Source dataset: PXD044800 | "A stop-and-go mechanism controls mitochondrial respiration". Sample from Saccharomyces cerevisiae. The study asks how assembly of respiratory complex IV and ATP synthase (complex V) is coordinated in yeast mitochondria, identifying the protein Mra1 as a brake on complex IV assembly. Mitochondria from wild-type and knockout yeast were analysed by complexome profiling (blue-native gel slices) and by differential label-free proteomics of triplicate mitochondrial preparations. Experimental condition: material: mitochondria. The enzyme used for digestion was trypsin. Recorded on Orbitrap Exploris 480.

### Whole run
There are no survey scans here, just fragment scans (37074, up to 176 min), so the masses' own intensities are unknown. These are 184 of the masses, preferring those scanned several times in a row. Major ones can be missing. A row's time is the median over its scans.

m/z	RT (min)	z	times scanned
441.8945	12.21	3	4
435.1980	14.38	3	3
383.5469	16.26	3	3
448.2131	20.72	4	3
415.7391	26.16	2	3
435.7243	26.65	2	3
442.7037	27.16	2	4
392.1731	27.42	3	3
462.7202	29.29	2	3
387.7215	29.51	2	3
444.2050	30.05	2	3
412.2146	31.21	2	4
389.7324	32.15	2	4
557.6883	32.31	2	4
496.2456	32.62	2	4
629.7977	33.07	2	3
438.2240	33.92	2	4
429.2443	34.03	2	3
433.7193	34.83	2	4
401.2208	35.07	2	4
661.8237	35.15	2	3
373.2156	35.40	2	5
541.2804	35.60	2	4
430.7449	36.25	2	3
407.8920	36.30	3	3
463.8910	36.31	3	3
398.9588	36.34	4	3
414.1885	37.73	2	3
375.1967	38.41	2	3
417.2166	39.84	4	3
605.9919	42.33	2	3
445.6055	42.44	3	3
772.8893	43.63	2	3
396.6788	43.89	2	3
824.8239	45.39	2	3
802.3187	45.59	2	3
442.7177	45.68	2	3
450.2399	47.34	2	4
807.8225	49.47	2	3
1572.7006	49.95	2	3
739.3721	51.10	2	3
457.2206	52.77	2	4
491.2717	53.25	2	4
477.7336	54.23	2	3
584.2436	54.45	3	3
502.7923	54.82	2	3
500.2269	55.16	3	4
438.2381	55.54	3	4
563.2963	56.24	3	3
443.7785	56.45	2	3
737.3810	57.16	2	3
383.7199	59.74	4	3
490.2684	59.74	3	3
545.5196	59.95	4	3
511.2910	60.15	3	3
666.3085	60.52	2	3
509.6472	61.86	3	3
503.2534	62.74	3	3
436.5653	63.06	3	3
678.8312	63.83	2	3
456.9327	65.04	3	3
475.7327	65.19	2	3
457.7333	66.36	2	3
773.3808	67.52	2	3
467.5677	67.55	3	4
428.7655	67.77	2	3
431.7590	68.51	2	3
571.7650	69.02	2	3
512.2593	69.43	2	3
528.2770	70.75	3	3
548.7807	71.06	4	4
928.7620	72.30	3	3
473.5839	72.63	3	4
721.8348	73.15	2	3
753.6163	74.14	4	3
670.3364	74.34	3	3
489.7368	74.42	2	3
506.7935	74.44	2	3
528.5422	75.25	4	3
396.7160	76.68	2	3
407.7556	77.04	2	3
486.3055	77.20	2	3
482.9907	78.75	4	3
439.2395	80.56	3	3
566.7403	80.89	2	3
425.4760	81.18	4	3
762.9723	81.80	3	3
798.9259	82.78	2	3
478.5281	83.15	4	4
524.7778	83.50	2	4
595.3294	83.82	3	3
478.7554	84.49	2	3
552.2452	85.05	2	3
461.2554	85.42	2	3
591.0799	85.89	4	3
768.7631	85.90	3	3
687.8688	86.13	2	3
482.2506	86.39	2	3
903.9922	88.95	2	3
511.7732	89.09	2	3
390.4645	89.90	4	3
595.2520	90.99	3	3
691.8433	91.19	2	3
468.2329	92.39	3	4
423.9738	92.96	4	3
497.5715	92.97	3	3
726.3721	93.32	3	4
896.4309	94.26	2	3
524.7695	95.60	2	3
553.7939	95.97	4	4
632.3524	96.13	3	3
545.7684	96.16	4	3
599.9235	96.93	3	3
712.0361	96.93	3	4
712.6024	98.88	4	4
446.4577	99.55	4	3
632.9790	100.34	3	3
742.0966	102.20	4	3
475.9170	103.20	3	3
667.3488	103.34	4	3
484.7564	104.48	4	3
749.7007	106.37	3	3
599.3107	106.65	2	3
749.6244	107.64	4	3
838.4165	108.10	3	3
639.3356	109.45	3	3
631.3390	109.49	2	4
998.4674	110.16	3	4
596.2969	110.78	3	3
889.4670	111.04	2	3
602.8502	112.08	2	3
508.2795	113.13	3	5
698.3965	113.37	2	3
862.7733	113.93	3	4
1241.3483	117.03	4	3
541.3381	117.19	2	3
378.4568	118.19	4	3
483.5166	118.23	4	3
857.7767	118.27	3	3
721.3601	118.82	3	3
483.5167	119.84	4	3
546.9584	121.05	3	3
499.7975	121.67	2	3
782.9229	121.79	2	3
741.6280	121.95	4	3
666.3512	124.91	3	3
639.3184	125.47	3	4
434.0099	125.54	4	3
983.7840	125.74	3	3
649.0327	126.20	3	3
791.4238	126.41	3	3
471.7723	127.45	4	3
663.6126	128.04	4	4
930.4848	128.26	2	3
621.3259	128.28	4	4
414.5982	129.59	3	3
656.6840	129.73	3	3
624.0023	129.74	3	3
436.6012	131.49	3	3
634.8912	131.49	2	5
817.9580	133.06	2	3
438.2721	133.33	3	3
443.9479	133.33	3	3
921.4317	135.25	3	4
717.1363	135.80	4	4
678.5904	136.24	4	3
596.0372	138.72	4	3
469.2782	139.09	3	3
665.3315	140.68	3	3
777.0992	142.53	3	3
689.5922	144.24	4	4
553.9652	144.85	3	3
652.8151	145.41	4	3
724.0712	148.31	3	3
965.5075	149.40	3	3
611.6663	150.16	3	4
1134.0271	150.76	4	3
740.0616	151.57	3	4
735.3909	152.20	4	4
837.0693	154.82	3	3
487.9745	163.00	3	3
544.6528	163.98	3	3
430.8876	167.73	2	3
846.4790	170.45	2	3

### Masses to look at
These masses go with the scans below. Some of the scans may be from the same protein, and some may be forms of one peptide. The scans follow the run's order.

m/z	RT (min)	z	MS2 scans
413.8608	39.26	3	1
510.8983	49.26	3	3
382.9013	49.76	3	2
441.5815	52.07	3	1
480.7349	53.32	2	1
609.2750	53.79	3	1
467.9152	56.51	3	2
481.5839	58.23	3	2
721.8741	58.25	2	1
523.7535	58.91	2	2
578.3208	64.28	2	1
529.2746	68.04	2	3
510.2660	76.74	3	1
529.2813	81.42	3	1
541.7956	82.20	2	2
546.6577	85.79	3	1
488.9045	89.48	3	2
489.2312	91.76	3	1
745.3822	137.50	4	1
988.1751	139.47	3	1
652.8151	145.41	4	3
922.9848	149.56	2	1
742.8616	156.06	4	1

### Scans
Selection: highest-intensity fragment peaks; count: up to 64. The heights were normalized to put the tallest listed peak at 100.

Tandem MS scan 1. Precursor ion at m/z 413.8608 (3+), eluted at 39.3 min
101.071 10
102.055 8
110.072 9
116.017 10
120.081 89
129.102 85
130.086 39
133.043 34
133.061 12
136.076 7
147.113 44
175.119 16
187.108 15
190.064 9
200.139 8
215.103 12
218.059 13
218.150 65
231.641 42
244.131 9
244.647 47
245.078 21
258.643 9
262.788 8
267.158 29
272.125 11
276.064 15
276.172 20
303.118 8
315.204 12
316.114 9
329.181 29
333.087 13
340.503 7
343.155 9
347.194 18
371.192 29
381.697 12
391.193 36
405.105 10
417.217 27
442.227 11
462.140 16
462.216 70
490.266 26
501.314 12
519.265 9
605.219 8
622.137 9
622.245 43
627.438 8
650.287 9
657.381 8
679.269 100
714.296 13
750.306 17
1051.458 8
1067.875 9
Explained peaks: y1 = 147.113, y2 = 218.150, y3 = 347.194, y4 = 462.216, y5 = 622.245, y6 = 679.269, y7 = 750.306, b2 = 276.172, b3 = 391.193, b4 = 490.266, y1-H2O = 129.102, y1-NH3 = 130.086, y2-H2O = 200.139, y3-H2O = 329.181, y5-NH3 = 605.219, y5-NH3++ = 303.118, int DV-CO = 187.108, int GC[+57.0215]-CO = 190.064, int DV = 215.103, int GC[+57.0215] = 218.059, int DE = 245.078, int C[+57.0215]D = 276.064, int DEA = 316.114, int GC[+57.0215]D = 333.087, int C[+57.0215]DE = 405.105, imm. E = 102.055, imm. F = 120.081, imm. C(cam) = 133.043
Matches:
#1 FKDVAGC[+57.0215]DEAK: confident, 99%

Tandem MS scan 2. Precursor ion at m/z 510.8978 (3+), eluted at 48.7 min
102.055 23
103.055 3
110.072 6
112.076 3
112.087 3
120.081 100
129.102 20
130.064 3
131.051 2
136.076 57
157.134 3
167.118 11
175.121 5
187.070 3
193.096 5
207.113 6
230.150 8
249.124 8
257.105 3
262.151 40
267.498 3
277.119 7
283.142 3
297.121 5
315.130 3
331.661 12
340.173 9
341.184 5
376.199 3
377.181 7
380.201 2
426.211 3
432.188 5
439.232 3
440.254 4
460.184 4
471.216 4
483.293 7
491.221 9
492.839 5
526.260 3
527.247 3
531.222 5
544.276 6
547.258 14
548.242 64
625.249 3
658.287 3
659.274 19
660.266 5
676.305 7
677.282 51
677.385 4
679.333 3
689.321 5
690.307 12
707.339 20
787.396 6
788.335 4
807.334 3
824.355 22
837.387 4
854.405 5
Explained peaks: y1 = 175.121, y2 = 262.151, y3 = 377.181, y4 = 491.221, y5 = 548.242, y6 = 677.282, y7 = 824.355, b2 = 230.150, b5 = 544.276, b6 = 707.339, b7 = 854.405, y5-NH3 = 531.222, y6-H2O = 659.274, y6-NH3 = 660.266, y7-NH3 = 807.334, b3-H2O = 341.184, b5-H2O = 526.260, b5-NH3 = 527.247, b6-H2O = 689.321, b6-NH3 = 690.307, b7-NH3 = 837.387, int EG = 187.070, int FE-CO = 249.124, int FE = 277.119, int EQG-H2O = 297.121, int EQG = 315.130, imm. E = 102.055, imm. R-NH3 = 112.087, imm. F = 120.081, imm. Y = 136.076
Matches:
#1 TKEQGYFEGNN[+0.9840]SR: probable, 95%

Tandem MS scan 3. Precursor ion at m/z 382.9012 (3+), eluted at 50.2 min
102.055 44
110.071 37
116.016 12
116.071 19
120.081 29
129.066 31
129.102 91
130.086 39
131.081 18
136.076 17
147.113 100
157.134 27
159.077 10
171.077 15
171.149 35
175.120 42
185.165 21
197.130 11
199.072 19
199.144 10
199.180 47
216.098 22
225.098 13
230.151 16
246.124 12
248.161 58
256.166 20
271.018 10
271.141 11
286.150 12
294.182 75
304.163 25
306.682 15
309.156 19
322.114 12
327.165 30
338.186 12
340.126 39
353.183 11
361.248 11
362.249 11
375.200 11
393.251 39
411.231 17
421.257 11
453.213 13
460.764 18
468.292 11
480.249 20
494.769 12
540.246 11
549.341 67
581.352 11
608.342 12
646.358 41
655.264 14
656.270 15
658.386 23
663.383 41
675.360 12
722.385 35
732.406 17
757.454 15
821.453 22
Explained peaks: y1 = 147.113, y4 = 480.249, y5 = 608.342, y6 = 722.385, y7 = 821.453, y7++ = 411.231, y8++ = 460.764, y1-H2O = 129.102, y1-NH3 = 130.086, y6-CH4SO = 658.386, y6-NH3++ = 353.183, y7-CH4SO = 757.454, a2 = 199.180
Matches:
#1 LIVVNKSM[+15.9949]VK: confident, 99%

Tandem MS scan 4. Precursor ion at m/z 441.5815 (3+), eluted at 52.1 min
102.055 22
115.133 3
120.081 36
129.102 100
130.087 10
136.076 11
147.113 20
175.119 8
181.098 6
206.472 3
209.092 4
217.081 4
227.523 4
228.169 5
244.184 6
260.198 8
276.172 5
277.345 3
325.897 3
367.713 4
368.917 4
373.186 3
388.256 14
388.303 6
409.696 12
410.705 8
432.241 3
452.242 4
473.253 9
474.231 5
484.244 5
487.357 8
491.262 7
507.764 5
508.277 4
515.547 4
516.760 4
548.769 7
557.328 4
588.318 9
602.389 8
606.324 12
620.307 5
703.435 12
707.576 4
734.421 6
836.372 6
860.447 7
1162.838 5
Explained peaks: y1 = 147.113, y2 = 260.198, y4 = 487.357, y4++ = 244.184, y5 = 602.389, y6 = 703.435, b2 = 276.172, b4 = 491.262, b5 = 620.307, b7 = 836.372, y1-H2O = 129.102, y1-NH3 = 130.087, b3-NH3 = 373.186, b4-H2O = 473.253, b4-NH3 = 474.231, imm. E = 102.055, imm. F = 120.081
Matches:
#1 KFNTETDVKIK: confident, 99%

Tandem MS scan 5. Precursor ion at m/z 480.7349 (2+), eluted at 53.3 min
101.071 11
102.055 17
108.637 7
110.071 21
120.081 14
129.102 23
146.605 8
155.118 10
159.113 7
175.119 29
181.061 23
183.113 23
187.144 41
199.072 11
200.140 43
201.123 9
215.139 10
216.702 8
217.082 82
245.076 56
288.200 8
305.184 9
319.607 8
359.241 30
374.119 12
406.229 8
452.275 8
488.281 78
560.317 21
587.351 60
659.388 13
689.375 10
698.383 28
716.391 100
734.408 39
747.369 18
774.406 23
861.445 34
Explained peaks: y1 = 175.119, y2 = 288.200, y3 = 359.241, y4 = 488.281, y5 = 587.351, y6 = 716.391, b2 = 245.076, b3 = 374.119, y6-H2O = 698.383, a2 = 217.082, imm. E = 102.055
Matches:
#1 DEEVEAIR: confident, 99%

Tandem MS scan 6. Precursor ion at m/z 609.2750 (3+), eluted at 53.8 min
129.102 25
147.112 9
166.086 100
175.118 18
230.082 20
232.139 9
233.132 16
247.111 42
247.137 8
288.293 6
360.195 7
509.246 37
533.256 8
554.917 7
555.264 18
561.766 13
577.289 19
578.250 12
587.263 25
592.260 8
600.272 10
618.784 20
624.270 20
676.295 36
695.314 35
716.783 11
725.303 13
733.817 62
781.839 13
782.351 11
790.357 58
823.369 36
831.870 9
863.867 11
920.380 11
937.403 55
Explained peaks: y1 = 175.118, y2 = 232.139, y4 = 509.246, y5 = 624.270, y6 = 695.314, y7 = 823.369, y8 = 937.403, y9++ = 533.256, y10++ = 561.766, y11++ = 618.784, y12++ = 676.295, y13++ = 733.817, y14++ = 790.357, y15++ = 863.867, b2 = 247.111, b3 = 360.195, y8-NH3 = 920.380, y13-NH3++ = 725.303, y14-NH3++ = 781.839, y15-CH4SO++ = 831.870
Matches:
#1 VM[+15.9949]LN[+0.9840]DNGKNQADNYGR: probable, 90%
#2 VM[+15.9949]LNDN[+0.9840]GKNQADNYGR: unlikely, 5%
The doubt is over which residue is modified.

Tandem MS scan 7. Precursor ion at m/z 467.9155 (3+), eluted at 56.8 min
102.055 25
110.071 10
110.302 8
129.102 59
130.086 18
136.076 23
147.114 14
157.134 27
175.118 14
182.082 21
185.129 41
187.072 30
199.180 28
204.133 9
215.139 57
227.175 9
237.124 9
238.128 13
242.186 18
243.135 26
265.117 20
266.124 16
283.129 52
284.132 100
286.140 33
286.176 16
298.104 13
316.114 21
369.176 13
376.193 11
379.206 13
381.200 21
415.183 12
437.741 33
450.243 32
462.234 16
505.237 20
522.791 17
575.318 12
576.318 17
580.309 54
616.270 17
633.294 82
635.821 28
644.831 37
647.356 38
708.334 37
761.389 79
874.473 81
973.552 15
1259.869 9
Explained peaks: y1 = 175.118, y3 = 376.193, y4 = 505.237, y5 = 633.294, y6 = 761.389, y6++ = 381.200, y7 = 874.473, y7++ = 437.741, y8 = 973.552, y9++ = 522.791, y10++ = 580.309, y11++ = 644.831, b2 = 243.135, y5-NH3 = 616.270, y11-H2O++ = 635.821, a2 = 215.139, p-NH3+++ = 462.234, int DA = 187.072, int LK = 242.186, int DAV = 286.140, int EDA-H2O = 298.104, int EDA = 316.114, int EDAV = 415.183, imm. E = 102.055
Matches:
#1 LEDAVLKQESNR: confident, 99%

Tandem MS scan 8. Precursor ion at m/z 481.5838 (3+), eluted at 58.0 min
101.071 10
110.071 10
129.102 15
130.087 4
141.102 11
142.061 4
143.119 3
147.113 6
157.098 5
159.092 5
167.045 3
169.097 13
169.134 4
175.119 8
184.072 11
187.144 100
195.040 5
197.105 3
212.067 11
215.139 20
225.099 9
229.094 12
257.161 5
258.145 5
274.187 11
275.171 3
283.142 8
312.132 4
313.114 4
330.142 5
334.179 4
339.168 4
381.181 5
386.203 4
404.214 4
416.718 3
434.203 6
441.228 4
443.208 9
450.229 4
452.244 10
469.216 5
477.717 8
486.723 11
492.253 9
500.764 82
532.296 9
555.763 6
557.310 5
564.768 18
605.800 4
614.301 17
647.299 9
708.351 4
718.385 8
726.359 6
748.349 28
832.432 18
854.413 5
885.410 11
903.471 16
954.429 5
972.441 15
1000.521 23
Explained peaks: y1 = 147.113, y2 = 275.171, y3 = 404.214, y5 = 718.385, y6 = 832.432, y6++ = 416.718, y7 = 903.471, y7++ = 452.244, y8 = 1000.521, y8++ = 500.764, y9++ = 557.310, b2 = 229.094, b3 = 330.142, y1-H2O = 129.102, y1-NH3 = 130.087, y2-H2O = 257.161, y2-NH3 = 258.145, y3-H2O = 386.203, y8-NH3++ = 492.253, b2-NH3 = 212.067, b3-H2O = 312.132, b3-NH3 = 313.114, int PAN = 283.142, int PANW = 469.216, int PANWKE = 726.359, imm. Q = 101.071, imm. W = 159.092
Matches:
#1 NNTIPANWKEQK: confident, 99%

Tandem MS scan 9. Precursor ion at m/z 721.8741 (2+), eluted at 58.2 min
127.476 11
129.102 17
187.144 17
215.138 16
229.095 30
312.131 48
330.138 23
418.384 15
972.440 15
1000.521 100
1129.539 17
The same neutral mass as scan 8, in a different charge state and at about the same time. The peaks in common include that scan's b2, b3 and y8.
Explained peaks: y8 = 1000.521, b2 = 229.095, b3 = 330.138, y1-H2O = 129.102, b3-H2O = 312.131, int TI-CO = 187.144, int TI = 215.138
Matches:
#1 NNTIPANWKEQK: probable, 90%

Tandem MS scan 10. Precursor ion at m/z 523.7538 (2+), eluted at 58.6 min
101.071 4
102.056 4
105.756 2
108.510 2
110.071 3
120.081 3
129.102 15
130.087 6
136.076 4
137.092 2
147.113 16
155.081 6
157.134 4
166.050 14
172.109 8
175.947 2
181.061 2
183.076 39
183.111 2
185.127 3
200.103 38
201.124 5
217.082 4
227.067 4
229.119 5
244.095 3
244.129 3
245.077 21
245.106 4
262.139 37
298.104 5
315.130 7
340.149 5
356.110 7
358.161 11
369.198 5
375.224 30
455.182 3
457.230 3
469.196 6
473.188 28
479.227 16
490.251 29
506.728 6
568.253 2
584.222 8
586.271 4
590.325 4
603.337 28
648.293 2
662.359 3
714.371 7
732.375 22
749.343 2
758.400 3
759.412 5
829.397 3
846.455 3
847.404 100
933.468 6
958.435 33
Explained peaks: y1 = 147.113, y2 = 262.139, y3 = 375.224, y4 = 490.251, y5 = 603.337, y6 = 732.375, y7 = 847.404, b2 = 200.103, b3 = 315.130, y1-H2O = 129.102, y1-NH3 = 130.087, y2-H2O = 244.129, y6-H2O = 714.371, y7-H2O = 829.397, y8-NH3 = 958.435, y8-H2O++ = 479.227, b2-NH3 = 183.076, b3-NH3 = 298.104, a2 = 172.109, int LD-CO = 201.124, int DE-CO = 217.082, int DE-H2O = 227.067, int LD = 229.119, int QD = 244.095, int DE = 245.077, int DEL-H2O = 340.149, int DEL = 358.161, int LDID = 457.230, int DELD = 473.188, imm. Q = 101.071, imm. E = 102.056
Matches:
#1 AQDELDIDK: confident, 99%

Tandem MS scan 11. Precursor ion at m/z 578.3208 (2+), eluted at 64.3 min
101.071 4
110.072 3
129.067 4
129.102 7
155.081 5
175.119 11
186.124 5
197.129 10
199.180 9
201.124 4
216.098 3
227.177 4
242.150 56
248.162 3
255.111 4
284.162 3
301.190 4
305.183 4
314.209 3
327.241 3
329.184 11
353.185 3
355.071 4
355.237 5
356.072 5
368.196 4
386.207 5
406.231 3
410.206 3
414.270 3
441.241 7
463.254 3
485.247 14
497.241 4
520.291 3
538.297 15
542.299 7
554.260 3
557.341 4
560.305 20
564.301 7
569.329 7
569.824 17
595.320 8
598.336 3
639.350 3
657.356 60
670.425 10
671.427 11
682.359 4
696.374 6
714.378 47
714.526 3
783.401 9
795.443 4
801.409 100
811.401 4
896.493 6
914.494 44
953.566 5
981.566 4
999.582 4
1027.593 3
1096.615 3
Explained peaks: y2 = 248.162, y3 = 305.183, y4 = 406.231, y5 = 463.254, y6 = 560.305, y7 = 657.356, y7++ = 329.184, y8 = 714.378, y9 = 801.409, y10 = 914.494, y11 = 1027.593, b2 = 129.067, b3 = 242.150, b4 = 355.237, y6-H2O = 542.299, y7-H2O = 639.350, y8-H2O = 696.374, y9-H2O = 783.401, y10-H2O = 896.493, a2 = 101.071, a4 = 327.241, int GP = 155.081, int GK = 186.124, int IL-CO = 199.180, int LS = 201.124, int GTG = 216.098, int IL = 227.177, int ILS = 314.209, int PPGT = 353.185, int PPGTG = 410.206, int PPGTGK = 538.297
Matches:
#1 GAILSGPPGTGKT: confident, 99%

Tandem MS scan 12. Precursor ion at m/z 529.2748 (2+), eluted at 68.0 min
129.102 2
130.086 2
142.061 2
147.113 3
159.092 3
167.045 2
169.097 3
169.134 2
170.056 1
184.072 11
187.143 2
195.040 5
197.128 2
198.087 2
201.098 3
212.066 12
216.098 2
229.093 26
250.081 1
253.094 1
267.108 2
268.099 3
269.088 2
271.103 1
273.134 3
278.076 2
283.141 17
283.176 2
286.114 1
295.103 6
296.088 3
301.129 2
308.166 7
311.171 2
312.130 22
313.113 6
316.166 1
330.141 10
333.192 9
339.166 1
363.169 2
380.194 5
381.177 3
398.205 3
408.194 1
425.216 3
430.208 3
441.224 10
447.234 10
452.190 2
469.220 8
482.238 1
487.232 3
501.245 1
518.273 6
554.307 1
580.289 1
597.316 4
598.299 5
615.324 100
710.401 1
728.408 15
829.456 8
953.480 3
Compared with scan 8, the neutral mass is about 385.19 Da lighter. Shared peaks include that scan's b2, b3 and y1. Shifted by that mass, divided by the ion's charge: that scan's y5 to 333.192 (y2 here), y6 to 447.234 (y3 here), y7 to 518.273 (y4 here), y8 to 615.324 (y5 here), y8++ to 308.166 (y5++ here).
Explained peaks: y1 = 147.113, y2 = 333.192, y3 = 447.234, y4 = 518.273, y5 = 615.324, y5++ = 308.166, y6 = 728.408, y7 = 829.456, b2 = 229.093, b3 = 330.141, y1-H2O = 129.102, y1-NH3 = 130.086, y2-NH3 = 316.166, y3-NH3 = 430.208, y4-NH3 = 501.245, y5-NH3 = 598.299, b2-NH3 = 212.066, b3-H2O = 312.130, b3-NH3 = 313.113, b4-H2O = 425.216, a2 = 201.098, int PA = 169.097, int NT-H2O = 198.087, int NT = 216.098, int NW-CO = 273.134, int PAN = 283.141, int NW = 301.129, int PANW = 469.220, imm. W = 159.092
Matches:
#1 NNTIPANWK: confident, 99%

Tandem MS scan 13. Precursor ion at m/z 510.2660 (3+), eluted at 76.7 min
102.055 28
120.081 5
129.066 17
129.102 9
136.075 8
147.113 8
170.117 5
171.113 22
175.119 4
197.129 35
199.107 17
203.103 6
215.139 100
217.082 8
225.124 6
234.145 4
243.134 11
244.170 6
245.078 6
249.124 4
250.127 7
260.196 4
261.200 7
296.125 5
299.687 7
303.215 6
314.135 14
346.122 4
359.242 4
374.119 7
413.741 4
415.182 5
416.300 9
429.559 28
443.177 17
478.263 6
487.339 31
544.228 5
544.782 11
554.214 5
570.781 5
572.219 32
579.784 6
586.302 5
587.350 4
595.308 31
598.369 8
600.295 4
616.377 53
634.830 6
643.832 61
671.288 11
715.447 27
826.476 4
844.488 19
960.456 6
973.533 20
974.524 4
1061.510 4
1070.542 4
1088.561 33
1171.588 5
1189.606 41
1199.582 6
Explained peaks: y1 = 147.113, y2 = 303.215, y3 = 416.300, y4 = 487.339, y4++ = 244.170, y5 = 616.377, y6 = 715.447, y7 = 844.488, y8 = 973.533, y9 = 1088.561, y9++ = 544.782, y10 = 1189.606, y10++ = 595.308, y11++ = 643.832, y11+++ = 429.559, b2 = 243.134, y1-H2O = 129.102, y5-H2O = 598.369, y5-H2O++ = 299.687, y7-H2O = 826.476, y7-H2O++ = 413.741, y8-H2O++ = 478.263, y9-H2O = 1070.542, y10-H2O = 1171.588, y10-H2O++ = 586.302, y11-H2O++ = 634.830, b2-H2O = 225.124, a1 = 102.055, a2 = 215.139, int PT-CO = 171.113, int PT = 199.107, int TD = 217.082, int DE = 245.078, int PTD-H2O = 296.125, int PTD = 314.135, int TDE = 346.122, int DEE = 374.119, int PTDE = 443.177, int PTDEE = 572.219, int PTDEEV = 671.288
Matches:
#1 EIPTDEEVEAIRK: confident, 99%

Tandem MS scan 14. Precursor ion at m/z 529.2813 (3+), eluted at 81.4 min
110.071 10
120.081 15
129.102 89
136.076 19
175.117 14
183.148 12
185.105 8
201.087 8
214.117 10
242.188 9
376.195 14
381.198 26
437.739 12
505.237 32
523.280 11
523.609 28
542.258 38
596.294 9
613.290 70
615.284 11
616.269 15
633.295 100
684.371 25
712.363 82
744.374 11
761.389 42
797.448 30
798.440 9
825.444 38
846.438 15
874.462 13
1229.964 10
Relative to scan 7, this peptide measures about 184.10 Da heavier. Recurring here: scan 7's y1, y3, y4, y5, y6, y6++, y7 and y7++.
Explained peaks: y1 = 175.117, y3 = 376.195, y4 = 505.237, y5 = 633.295, y6 = 761.389, y6++ = 381.198, y7 = 874.462, y7++ = 437.739, b1 = 185.105, b3++ = 214.117, b4 = 542.258, b5 = 613.290, b6 = 712.363, b7 = 825.444, y5-H2O = 615.284, y5-NH3 = 616.269, y6-NH3 = 744.374, a6 = 684.371, a7 = 797.448, p-H2O+++ = 523.280, p-NH3+++ = 523.609, int LK = 242.188
Matches:
#1 [+27.9949]-RLEDAVLKQESNR: probable, 85%

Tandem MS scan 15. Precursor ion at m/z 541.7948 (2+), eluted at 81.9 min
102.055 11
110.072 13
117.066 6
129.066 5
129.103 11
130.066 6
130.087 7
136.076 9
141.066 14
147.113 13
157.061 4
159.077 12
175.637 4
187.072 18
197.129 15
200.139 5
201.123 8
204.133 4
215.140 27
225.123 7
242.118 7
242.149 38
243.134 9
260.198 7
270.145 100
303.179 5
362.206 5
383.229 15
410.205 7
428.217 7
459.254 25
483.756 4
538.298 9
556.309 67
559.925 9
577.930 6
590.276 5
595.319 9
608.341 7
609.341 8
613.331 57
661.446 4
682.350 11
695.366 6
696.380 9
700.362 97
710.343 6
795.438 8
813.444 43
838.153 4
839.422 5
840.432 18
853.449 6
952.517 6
Explained peaks: y1 = 147.113, y2 = 204.133, y4 = 362.206, y5 = 459.254, y6 = 556.309, y7 = 613.331, y8 = 700.362, y9 = 813.444, b2 = 157.061, b3 = 270.145, b4 = 383.229, y1-H2O = 129.103, y1-NH3 = 130.087, y6-H2O = 538.298, y7-H2O = 595.319, y8-H2O = 682.350, y9-H2O = 795.438, a2 = 129.066, a3 = 242.149, int GT-H2O = 141.066, int GT = 159.077, int LS = 201.123, int PPGTG = 410.205
Matches:
#1 [+27.9949]-GAILSGPPGTGK: probable, 85%

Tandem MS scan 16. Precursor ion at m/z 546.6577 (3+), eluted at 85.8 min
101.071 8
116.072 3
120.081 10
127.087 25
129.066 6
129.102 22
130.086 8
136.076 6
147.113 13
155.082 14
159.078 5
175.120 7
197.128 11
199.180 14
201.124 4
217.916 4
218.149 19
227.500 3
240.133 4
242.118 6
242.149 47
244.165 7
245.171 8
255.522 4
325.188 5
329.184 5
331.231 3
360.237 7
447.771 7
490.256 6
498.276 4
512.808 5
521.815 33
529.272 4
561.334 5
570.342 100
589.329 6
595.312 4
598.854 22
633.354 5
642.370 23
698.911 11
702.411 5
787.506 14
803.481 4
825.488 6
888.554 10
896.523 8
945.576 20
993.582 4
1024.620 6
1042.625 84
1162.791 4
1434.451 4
Against scan 11, this peptide measures about 482.32 Da heavier. Recurring here: scan 11's b2 and b3. Shifted by that mass, divided by the ion's charge: scan 11's y3 to 787.506 (y7 here), y4 to 888.554 (y8 here), y5 to 945.576 (y9 here), y6 to 1042.625 (y10 here), y7++ to 570.342 (y11++ here).
Explained peaks: y1 = 147.113, y2 = 218.149, y3 = 331.231, y7 = 787.506, y8 = 888.554, y9 = 945.576, y10 = 1042.625, y10++ = 521.815, y11++ = 570.342, y12++ = 598.854, y13++ = 642.370, y14++ = 698.911, b2 = 129.066, b3 = 242.149, y1-H2O = 129.102, y1-NH3 = 130.086, y2-NH3 = 201.124, y10-H2O = 1024.620, y10-H2O++ = 512.808, y11-H2O++ = 561.334, y13-H2O++ = 633.354, b15-NH3++ = 702.411, a2 = 101.071, int GP-CO = 127.087, int GP = 155.082, int GT = 159.078
Matches:
#1 GAILSGPPGTGK[+57.0215]TLLAK: likely, 70%

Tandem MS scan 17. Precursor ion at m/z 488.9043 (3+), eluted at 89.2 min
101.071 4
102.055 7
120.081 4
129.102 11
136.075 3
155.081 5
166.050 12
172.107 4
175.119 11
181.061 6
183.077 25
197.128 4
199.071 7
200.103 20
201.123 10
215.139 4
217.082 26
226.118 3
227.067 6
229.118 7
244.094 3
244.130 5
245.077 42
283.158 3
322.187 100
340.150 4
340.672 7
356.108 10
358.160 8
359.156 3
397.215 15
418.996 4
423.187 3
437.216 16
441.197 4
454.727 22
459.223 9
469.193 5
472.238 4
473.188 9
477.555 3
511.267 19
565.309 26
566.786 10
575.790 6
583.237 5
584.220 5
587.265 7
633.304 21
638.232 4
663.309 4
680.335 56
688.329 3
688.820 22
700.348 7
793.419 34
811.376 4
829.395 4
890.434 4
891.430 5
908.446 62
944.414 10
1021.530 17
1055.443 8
Compared with scan 10, this peptide measures about 418.20 Da heavier. The peaks in common include that scan's b2. Moved by the same mass: that scan's y1 to 565.309 (y4 here), y2 to 680.335 (y5 here), y3 to 793.419 (y6 here), y4 to 908.446 (y7 here), y5 to 1021.530 (y8 here).
Explained peaks: y1 = 175.119, y2 = 322.187, y3 = 437.216, y4 = 565.309, y4++ = 283.158, y5 = 680.335, y5++ = 340.672, y6 = 793.419, y6++ = 397.215, y7 = 908.446, y7++ = 454.727, y8 = 1021.530, y8++ = 511.267, y9++ = 575.790, y10++ = 633.304, b2 = 200.103, y5-NH3 = 663.309, y7-H2O = 890.434, y9-H2O++ = 566.786, y11-H2O++ = 688.329, y11-NH3++ = 688.820, b2-NH3 = 183.077, a2 = 172.107, int LD-CO = 201.123, int DE-CO = 217.082, int DE-H2O = 227.067, int LD = 229.118, int QD = 244.094, int DK = 244.130, int DE = 245.077, int DEL-H2O = 340.150, int DEL = 358.160, int DKD = 359.156, int DIDK = 472.238, int DELD = 473.188, imm. Q = 101.071, imm. E = 102.055, imm. F = 120.081
Matches:
#1 AQDELDIDKDFR: confident, 99%

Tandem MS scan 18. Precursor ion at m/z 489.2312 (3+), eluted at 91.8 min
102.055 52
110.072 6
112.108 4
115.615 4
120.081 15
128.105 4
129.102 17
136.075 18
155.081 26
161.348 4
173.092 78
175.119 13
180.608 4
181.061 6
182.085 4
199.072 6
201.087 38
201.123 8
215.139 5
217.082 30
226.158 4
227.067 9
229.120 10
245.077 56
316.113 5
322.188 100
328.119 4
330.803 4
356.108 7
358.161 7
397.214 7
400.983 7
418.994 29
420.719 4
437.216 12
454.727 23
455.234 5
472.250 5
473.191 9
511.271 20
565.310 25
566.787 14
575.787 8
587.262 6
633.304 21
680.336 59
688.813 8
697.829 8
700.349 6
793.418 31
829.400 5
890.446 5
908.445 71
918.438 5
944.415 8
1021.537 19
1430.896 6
Compared with scan 17, the neutral mass is about 0.98 Da heavier. The peaks in common include scan 17's y6, y6++, y7, y7++, y8, y8++, y9++ and y10++. Moved by the same mass: that scan's b2 to 201.087.
Explained peaks: y1 = 175.119, y2 = 322.188, y3 = 437.216, y4 = 565.310, y5 = 680.336, y6 = 793.418, y6++ = 397.214, y7 = 908.445, y7++ = 454.727, y8 = 1021.537, y8++ = 511.271, y9++ = 575.787, y10++ = 633.304, y11++ = 697.829, b2 = 201.087, b3 = 316.113, y7-H2O = 890.446, y9-H2O++ = 566.787, y11-H2O++ = 688.813, a2 = 173.092, int LD-CO = 201.123, int Q[+0.9840]D-CO = 217.082, int LD = 229.120, int Q[+0.9840]D = 245.077, int DEL = 358.161, int DELD = 473.191, imm. E = 102.055, imm. F = 120.081
Matches:
#1 AQ[+0.9840]DELDIDKDFR: confident, 99%

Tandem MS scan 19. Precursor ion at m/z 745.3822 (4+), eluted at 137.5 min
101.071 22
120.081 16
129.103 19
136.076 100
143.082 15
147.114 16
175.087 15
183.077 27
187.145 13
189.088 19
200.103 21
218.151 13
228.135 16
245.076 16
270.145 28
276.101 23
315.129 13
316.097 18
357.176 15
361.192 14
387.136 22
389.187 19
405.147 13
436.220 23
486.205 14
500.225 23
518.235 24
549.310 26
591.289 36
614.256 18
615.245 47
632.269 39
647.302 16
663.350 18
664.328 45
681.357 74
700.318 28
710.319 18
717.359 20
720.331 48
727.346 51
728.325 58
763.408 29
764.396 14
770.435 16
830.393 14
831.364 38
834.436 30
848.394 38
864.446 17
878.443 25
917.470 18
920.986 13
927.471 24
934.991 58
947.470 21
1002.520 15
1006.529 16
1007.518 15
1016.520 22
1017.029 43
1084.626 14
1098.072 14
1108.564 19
Explained peaks: y1 = 147.114, y2 = 218.151, y5 = 591.289, y6 = 720.331, y7 = 848.394, y8 = 947.470, b2 = 200.103, b3 = 315.129, b15++ = 878.443, b16++ = 934.991, b17++ = 1016.520, y1-H2O = 129.103, y7-H2O = 830.393, y7-NH3 = 831.364, b2-NH3 = 183.077, b17-H2O++ = 1007.518, int VQE = 357.176, imm. Q = 101.071, imm. F = 120.081, imm. Y = 136.076, b17++ isotope = 1017.029
Matches:
#1 AQDELDIDKDFRIPVLYVQEGNW[+15.9949]AK: possible, 40%

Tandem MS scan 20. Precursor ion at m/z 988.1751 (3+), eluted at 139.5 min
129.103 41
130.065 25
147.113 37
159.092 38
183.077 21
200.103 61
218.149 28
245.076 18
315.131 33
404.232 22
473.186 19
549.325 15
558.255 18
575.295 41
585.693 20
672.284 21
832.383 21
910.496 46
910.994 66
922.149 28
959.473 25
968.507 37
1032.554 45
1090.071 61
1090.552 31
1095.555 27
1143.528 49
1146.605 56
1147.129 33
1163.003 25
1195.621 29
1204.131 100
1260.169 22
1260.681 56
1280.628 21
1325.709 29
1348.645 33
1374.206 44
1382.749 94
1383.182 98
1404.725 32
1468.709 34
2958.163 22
Compared with scan 10, the neutral mass is about 1916.01 Da heavier. Recurring here: scan 10's b2, b3 and y1.
Explained peaks: y1 = 147.113, y2 = 218.149, y3 = 404.232, y5 = 575.295, y7 = 832.383, y15++ = 910.496, y21++ = 1260.169, b2 = 200.103, b3 = 315.131, b6 = 672.284, b10 = 1143.528, y1-H2O = 129.103, b2-NH3 = 183.077, int DELD = 473.186, imm. W = 159.092, y15++ isotope = 910.994, y21++ isotope = 1260.681
Matches:
#1 AQDELDIDKDFRIPVLYVQEGNWAK: probable, 90%

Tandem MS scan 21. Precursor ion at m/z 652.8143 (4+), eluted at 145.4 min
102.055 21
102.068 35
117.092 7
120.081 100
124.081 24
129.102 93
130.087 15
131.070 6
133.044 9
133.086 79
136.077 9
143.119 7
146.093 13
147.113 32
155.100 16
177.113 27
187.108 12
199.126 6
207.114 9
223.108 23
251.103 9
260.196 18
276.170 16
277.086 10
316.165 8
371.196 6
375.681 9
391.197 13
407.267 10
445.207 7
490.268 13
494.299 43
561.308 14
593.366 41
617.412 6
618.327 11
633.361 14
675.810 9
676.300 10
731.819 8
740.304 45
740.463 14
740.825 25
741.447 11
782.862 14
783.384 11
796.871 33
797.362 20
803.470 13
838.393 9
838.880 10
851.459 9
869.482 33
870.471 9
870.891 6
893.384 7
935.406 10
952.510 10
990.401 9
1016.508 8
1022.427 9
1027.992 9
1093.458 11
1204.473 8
Compared with scan 1, the neutral mass is about 1368.67 Da heavier. Shared peaks include that scan's b2, b3, b4 and y1.
Explained peaks: y1 = 147.113, y2 = 260.196, y3 = 407.267, y4 = 494.299, y5 = 593.366, y7 = 869.482, y8 = 1016.508, b2 = 276.170, b3 = 391.197, b4 = 490.268, b5 = 561.308, b6 = 618.327, b8 = 893.384, b9 = 1022.427, b10 = 1093.458, b12++ = 675.810, b14++ = 796.871, y1-H2O = 129.102, y1-NH3 = 130.087, y7-H2O = 851.459, y8-CH4SO = 952.510, b13-NH3++ = 731.819, imm. E = 102.055, imm. F = 120.081, imm. C(cam) = 133.044
Matches:
#1 FKDVAGC[+57.0215]DEAKEEIM[+15.9949]EFVSFLK: confident, 99%

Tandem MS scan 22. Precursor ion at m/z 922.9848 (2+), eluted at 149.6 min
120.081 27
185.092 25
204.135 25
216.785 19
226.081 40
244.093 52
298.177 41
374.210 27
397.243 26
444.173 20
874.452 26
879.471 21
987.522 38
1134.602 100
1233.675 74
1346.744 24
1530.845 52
Explained peaks: nothing assigned
Matches: no confident match

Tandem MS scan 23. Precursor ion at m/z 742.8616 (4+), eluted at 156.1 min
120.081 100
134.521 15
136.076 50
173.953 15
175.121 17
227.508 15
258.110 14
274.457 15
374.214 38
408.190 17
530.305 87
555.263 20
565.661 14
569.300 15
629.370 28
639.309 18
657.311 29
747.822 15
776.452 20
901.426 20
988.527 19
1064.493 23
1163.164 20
Explained peaks: y1 = 175.121, y4 = 374.214, y6 = 530.305, y7 = 629.370, y8 = 776.452, b8 = 657.311, b10 = 901.426, b11 = 1064.493, b8-H2O = 639.309, int PFY = 408.190, imm. F = 120.081, imm. Y = 136.076
Matches:
#1 ATAGEAGVPFYFVSGSEFVEM[+15.9949]FVGVGAAR: probable, 90%

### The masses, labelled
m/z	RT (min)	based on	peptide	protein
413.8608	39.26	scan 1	FKDVAGC[+57.0215]DEAK	YTA12
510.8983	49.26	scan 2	TKEQGYFEGNN[+0.9840]SR	YTA12
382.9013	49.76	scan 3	LIVVNKSM[+15.9949]VK	YTA12
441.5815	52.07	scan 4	KFNTETDVKIK	YTA12
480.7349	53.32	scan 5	DEEVEAIR	YTA12
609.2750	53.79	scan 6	VM[+15.9949]LN[+0.9840]DNGKNQADNYGR (site uncertain)	YTA12
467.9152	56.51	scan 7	LEDAVLKQESNR	YTA12
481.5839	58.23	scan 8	NNTIPANWKEQK	YTA12
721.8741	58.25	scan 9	NNTIPANWKEQK	YTA12
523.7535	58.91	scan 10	AQDELDIDK	YTA12
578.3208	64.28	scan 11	GAILSGPPGTGKT	YTA12 (or a close relative)
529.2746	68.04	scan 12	NNTIPANWK	YTA12
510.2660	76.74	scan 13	EIPTDEEVEAIRK	YTA12
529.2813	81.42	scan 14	[+27.9949]-RLEDAVLKQESNR	YTA12
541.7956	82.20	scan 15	[+27.9949]-GAILSGPPGTGK	YTA12 (or a close relative)
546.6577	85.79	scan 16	GAILSGPPGTGK[+57.0215]TLLAK (uncertain)	YTA12 (or a close relative), if the peptide is right
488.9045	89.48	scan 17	AQDELDIDKDFR	YTA12
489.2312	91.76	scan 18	AQ[+0.9840]DELDIDKDFR	YTA12
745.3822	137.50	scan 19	AQDELDIDKDFRIPVLYVQEGNW[+15.9949]AK (only a guess)	YTA12, if the peptide is right
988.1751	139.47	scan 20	AQDELDIDKDFRIPVLYVQEGNWAK	YTA12
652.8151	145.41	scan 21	FKDVAGC[+57.0215]DEAKEEIM[+15.9949]EFVSFLK	YTA12
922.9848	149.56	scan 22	unassigned	-
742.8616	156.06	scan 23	ATAGEAGVPFYFVSGSEFVEM[+15.9949]FVGVGAAR	YTA12

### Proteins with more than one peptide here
- Scans 1, 2, 3, 4, 5, 6, 7, 8, 9, 10, 11, 12, 13, 14, 15, 17, 18, 20, 21 and 23: 18 peptides of Mitochondrial inner membrane m-AAA protease component YTA12 (YTA12, P40341). These scans cover residues 63-75, 86-97, 106-118, 140-152, 224-249, 269-293, 336-368, 383-395 and 400-428 of its 825 residues. 2 of the peptides could also come from a close relative. Scans 16 and 19 may belong here too.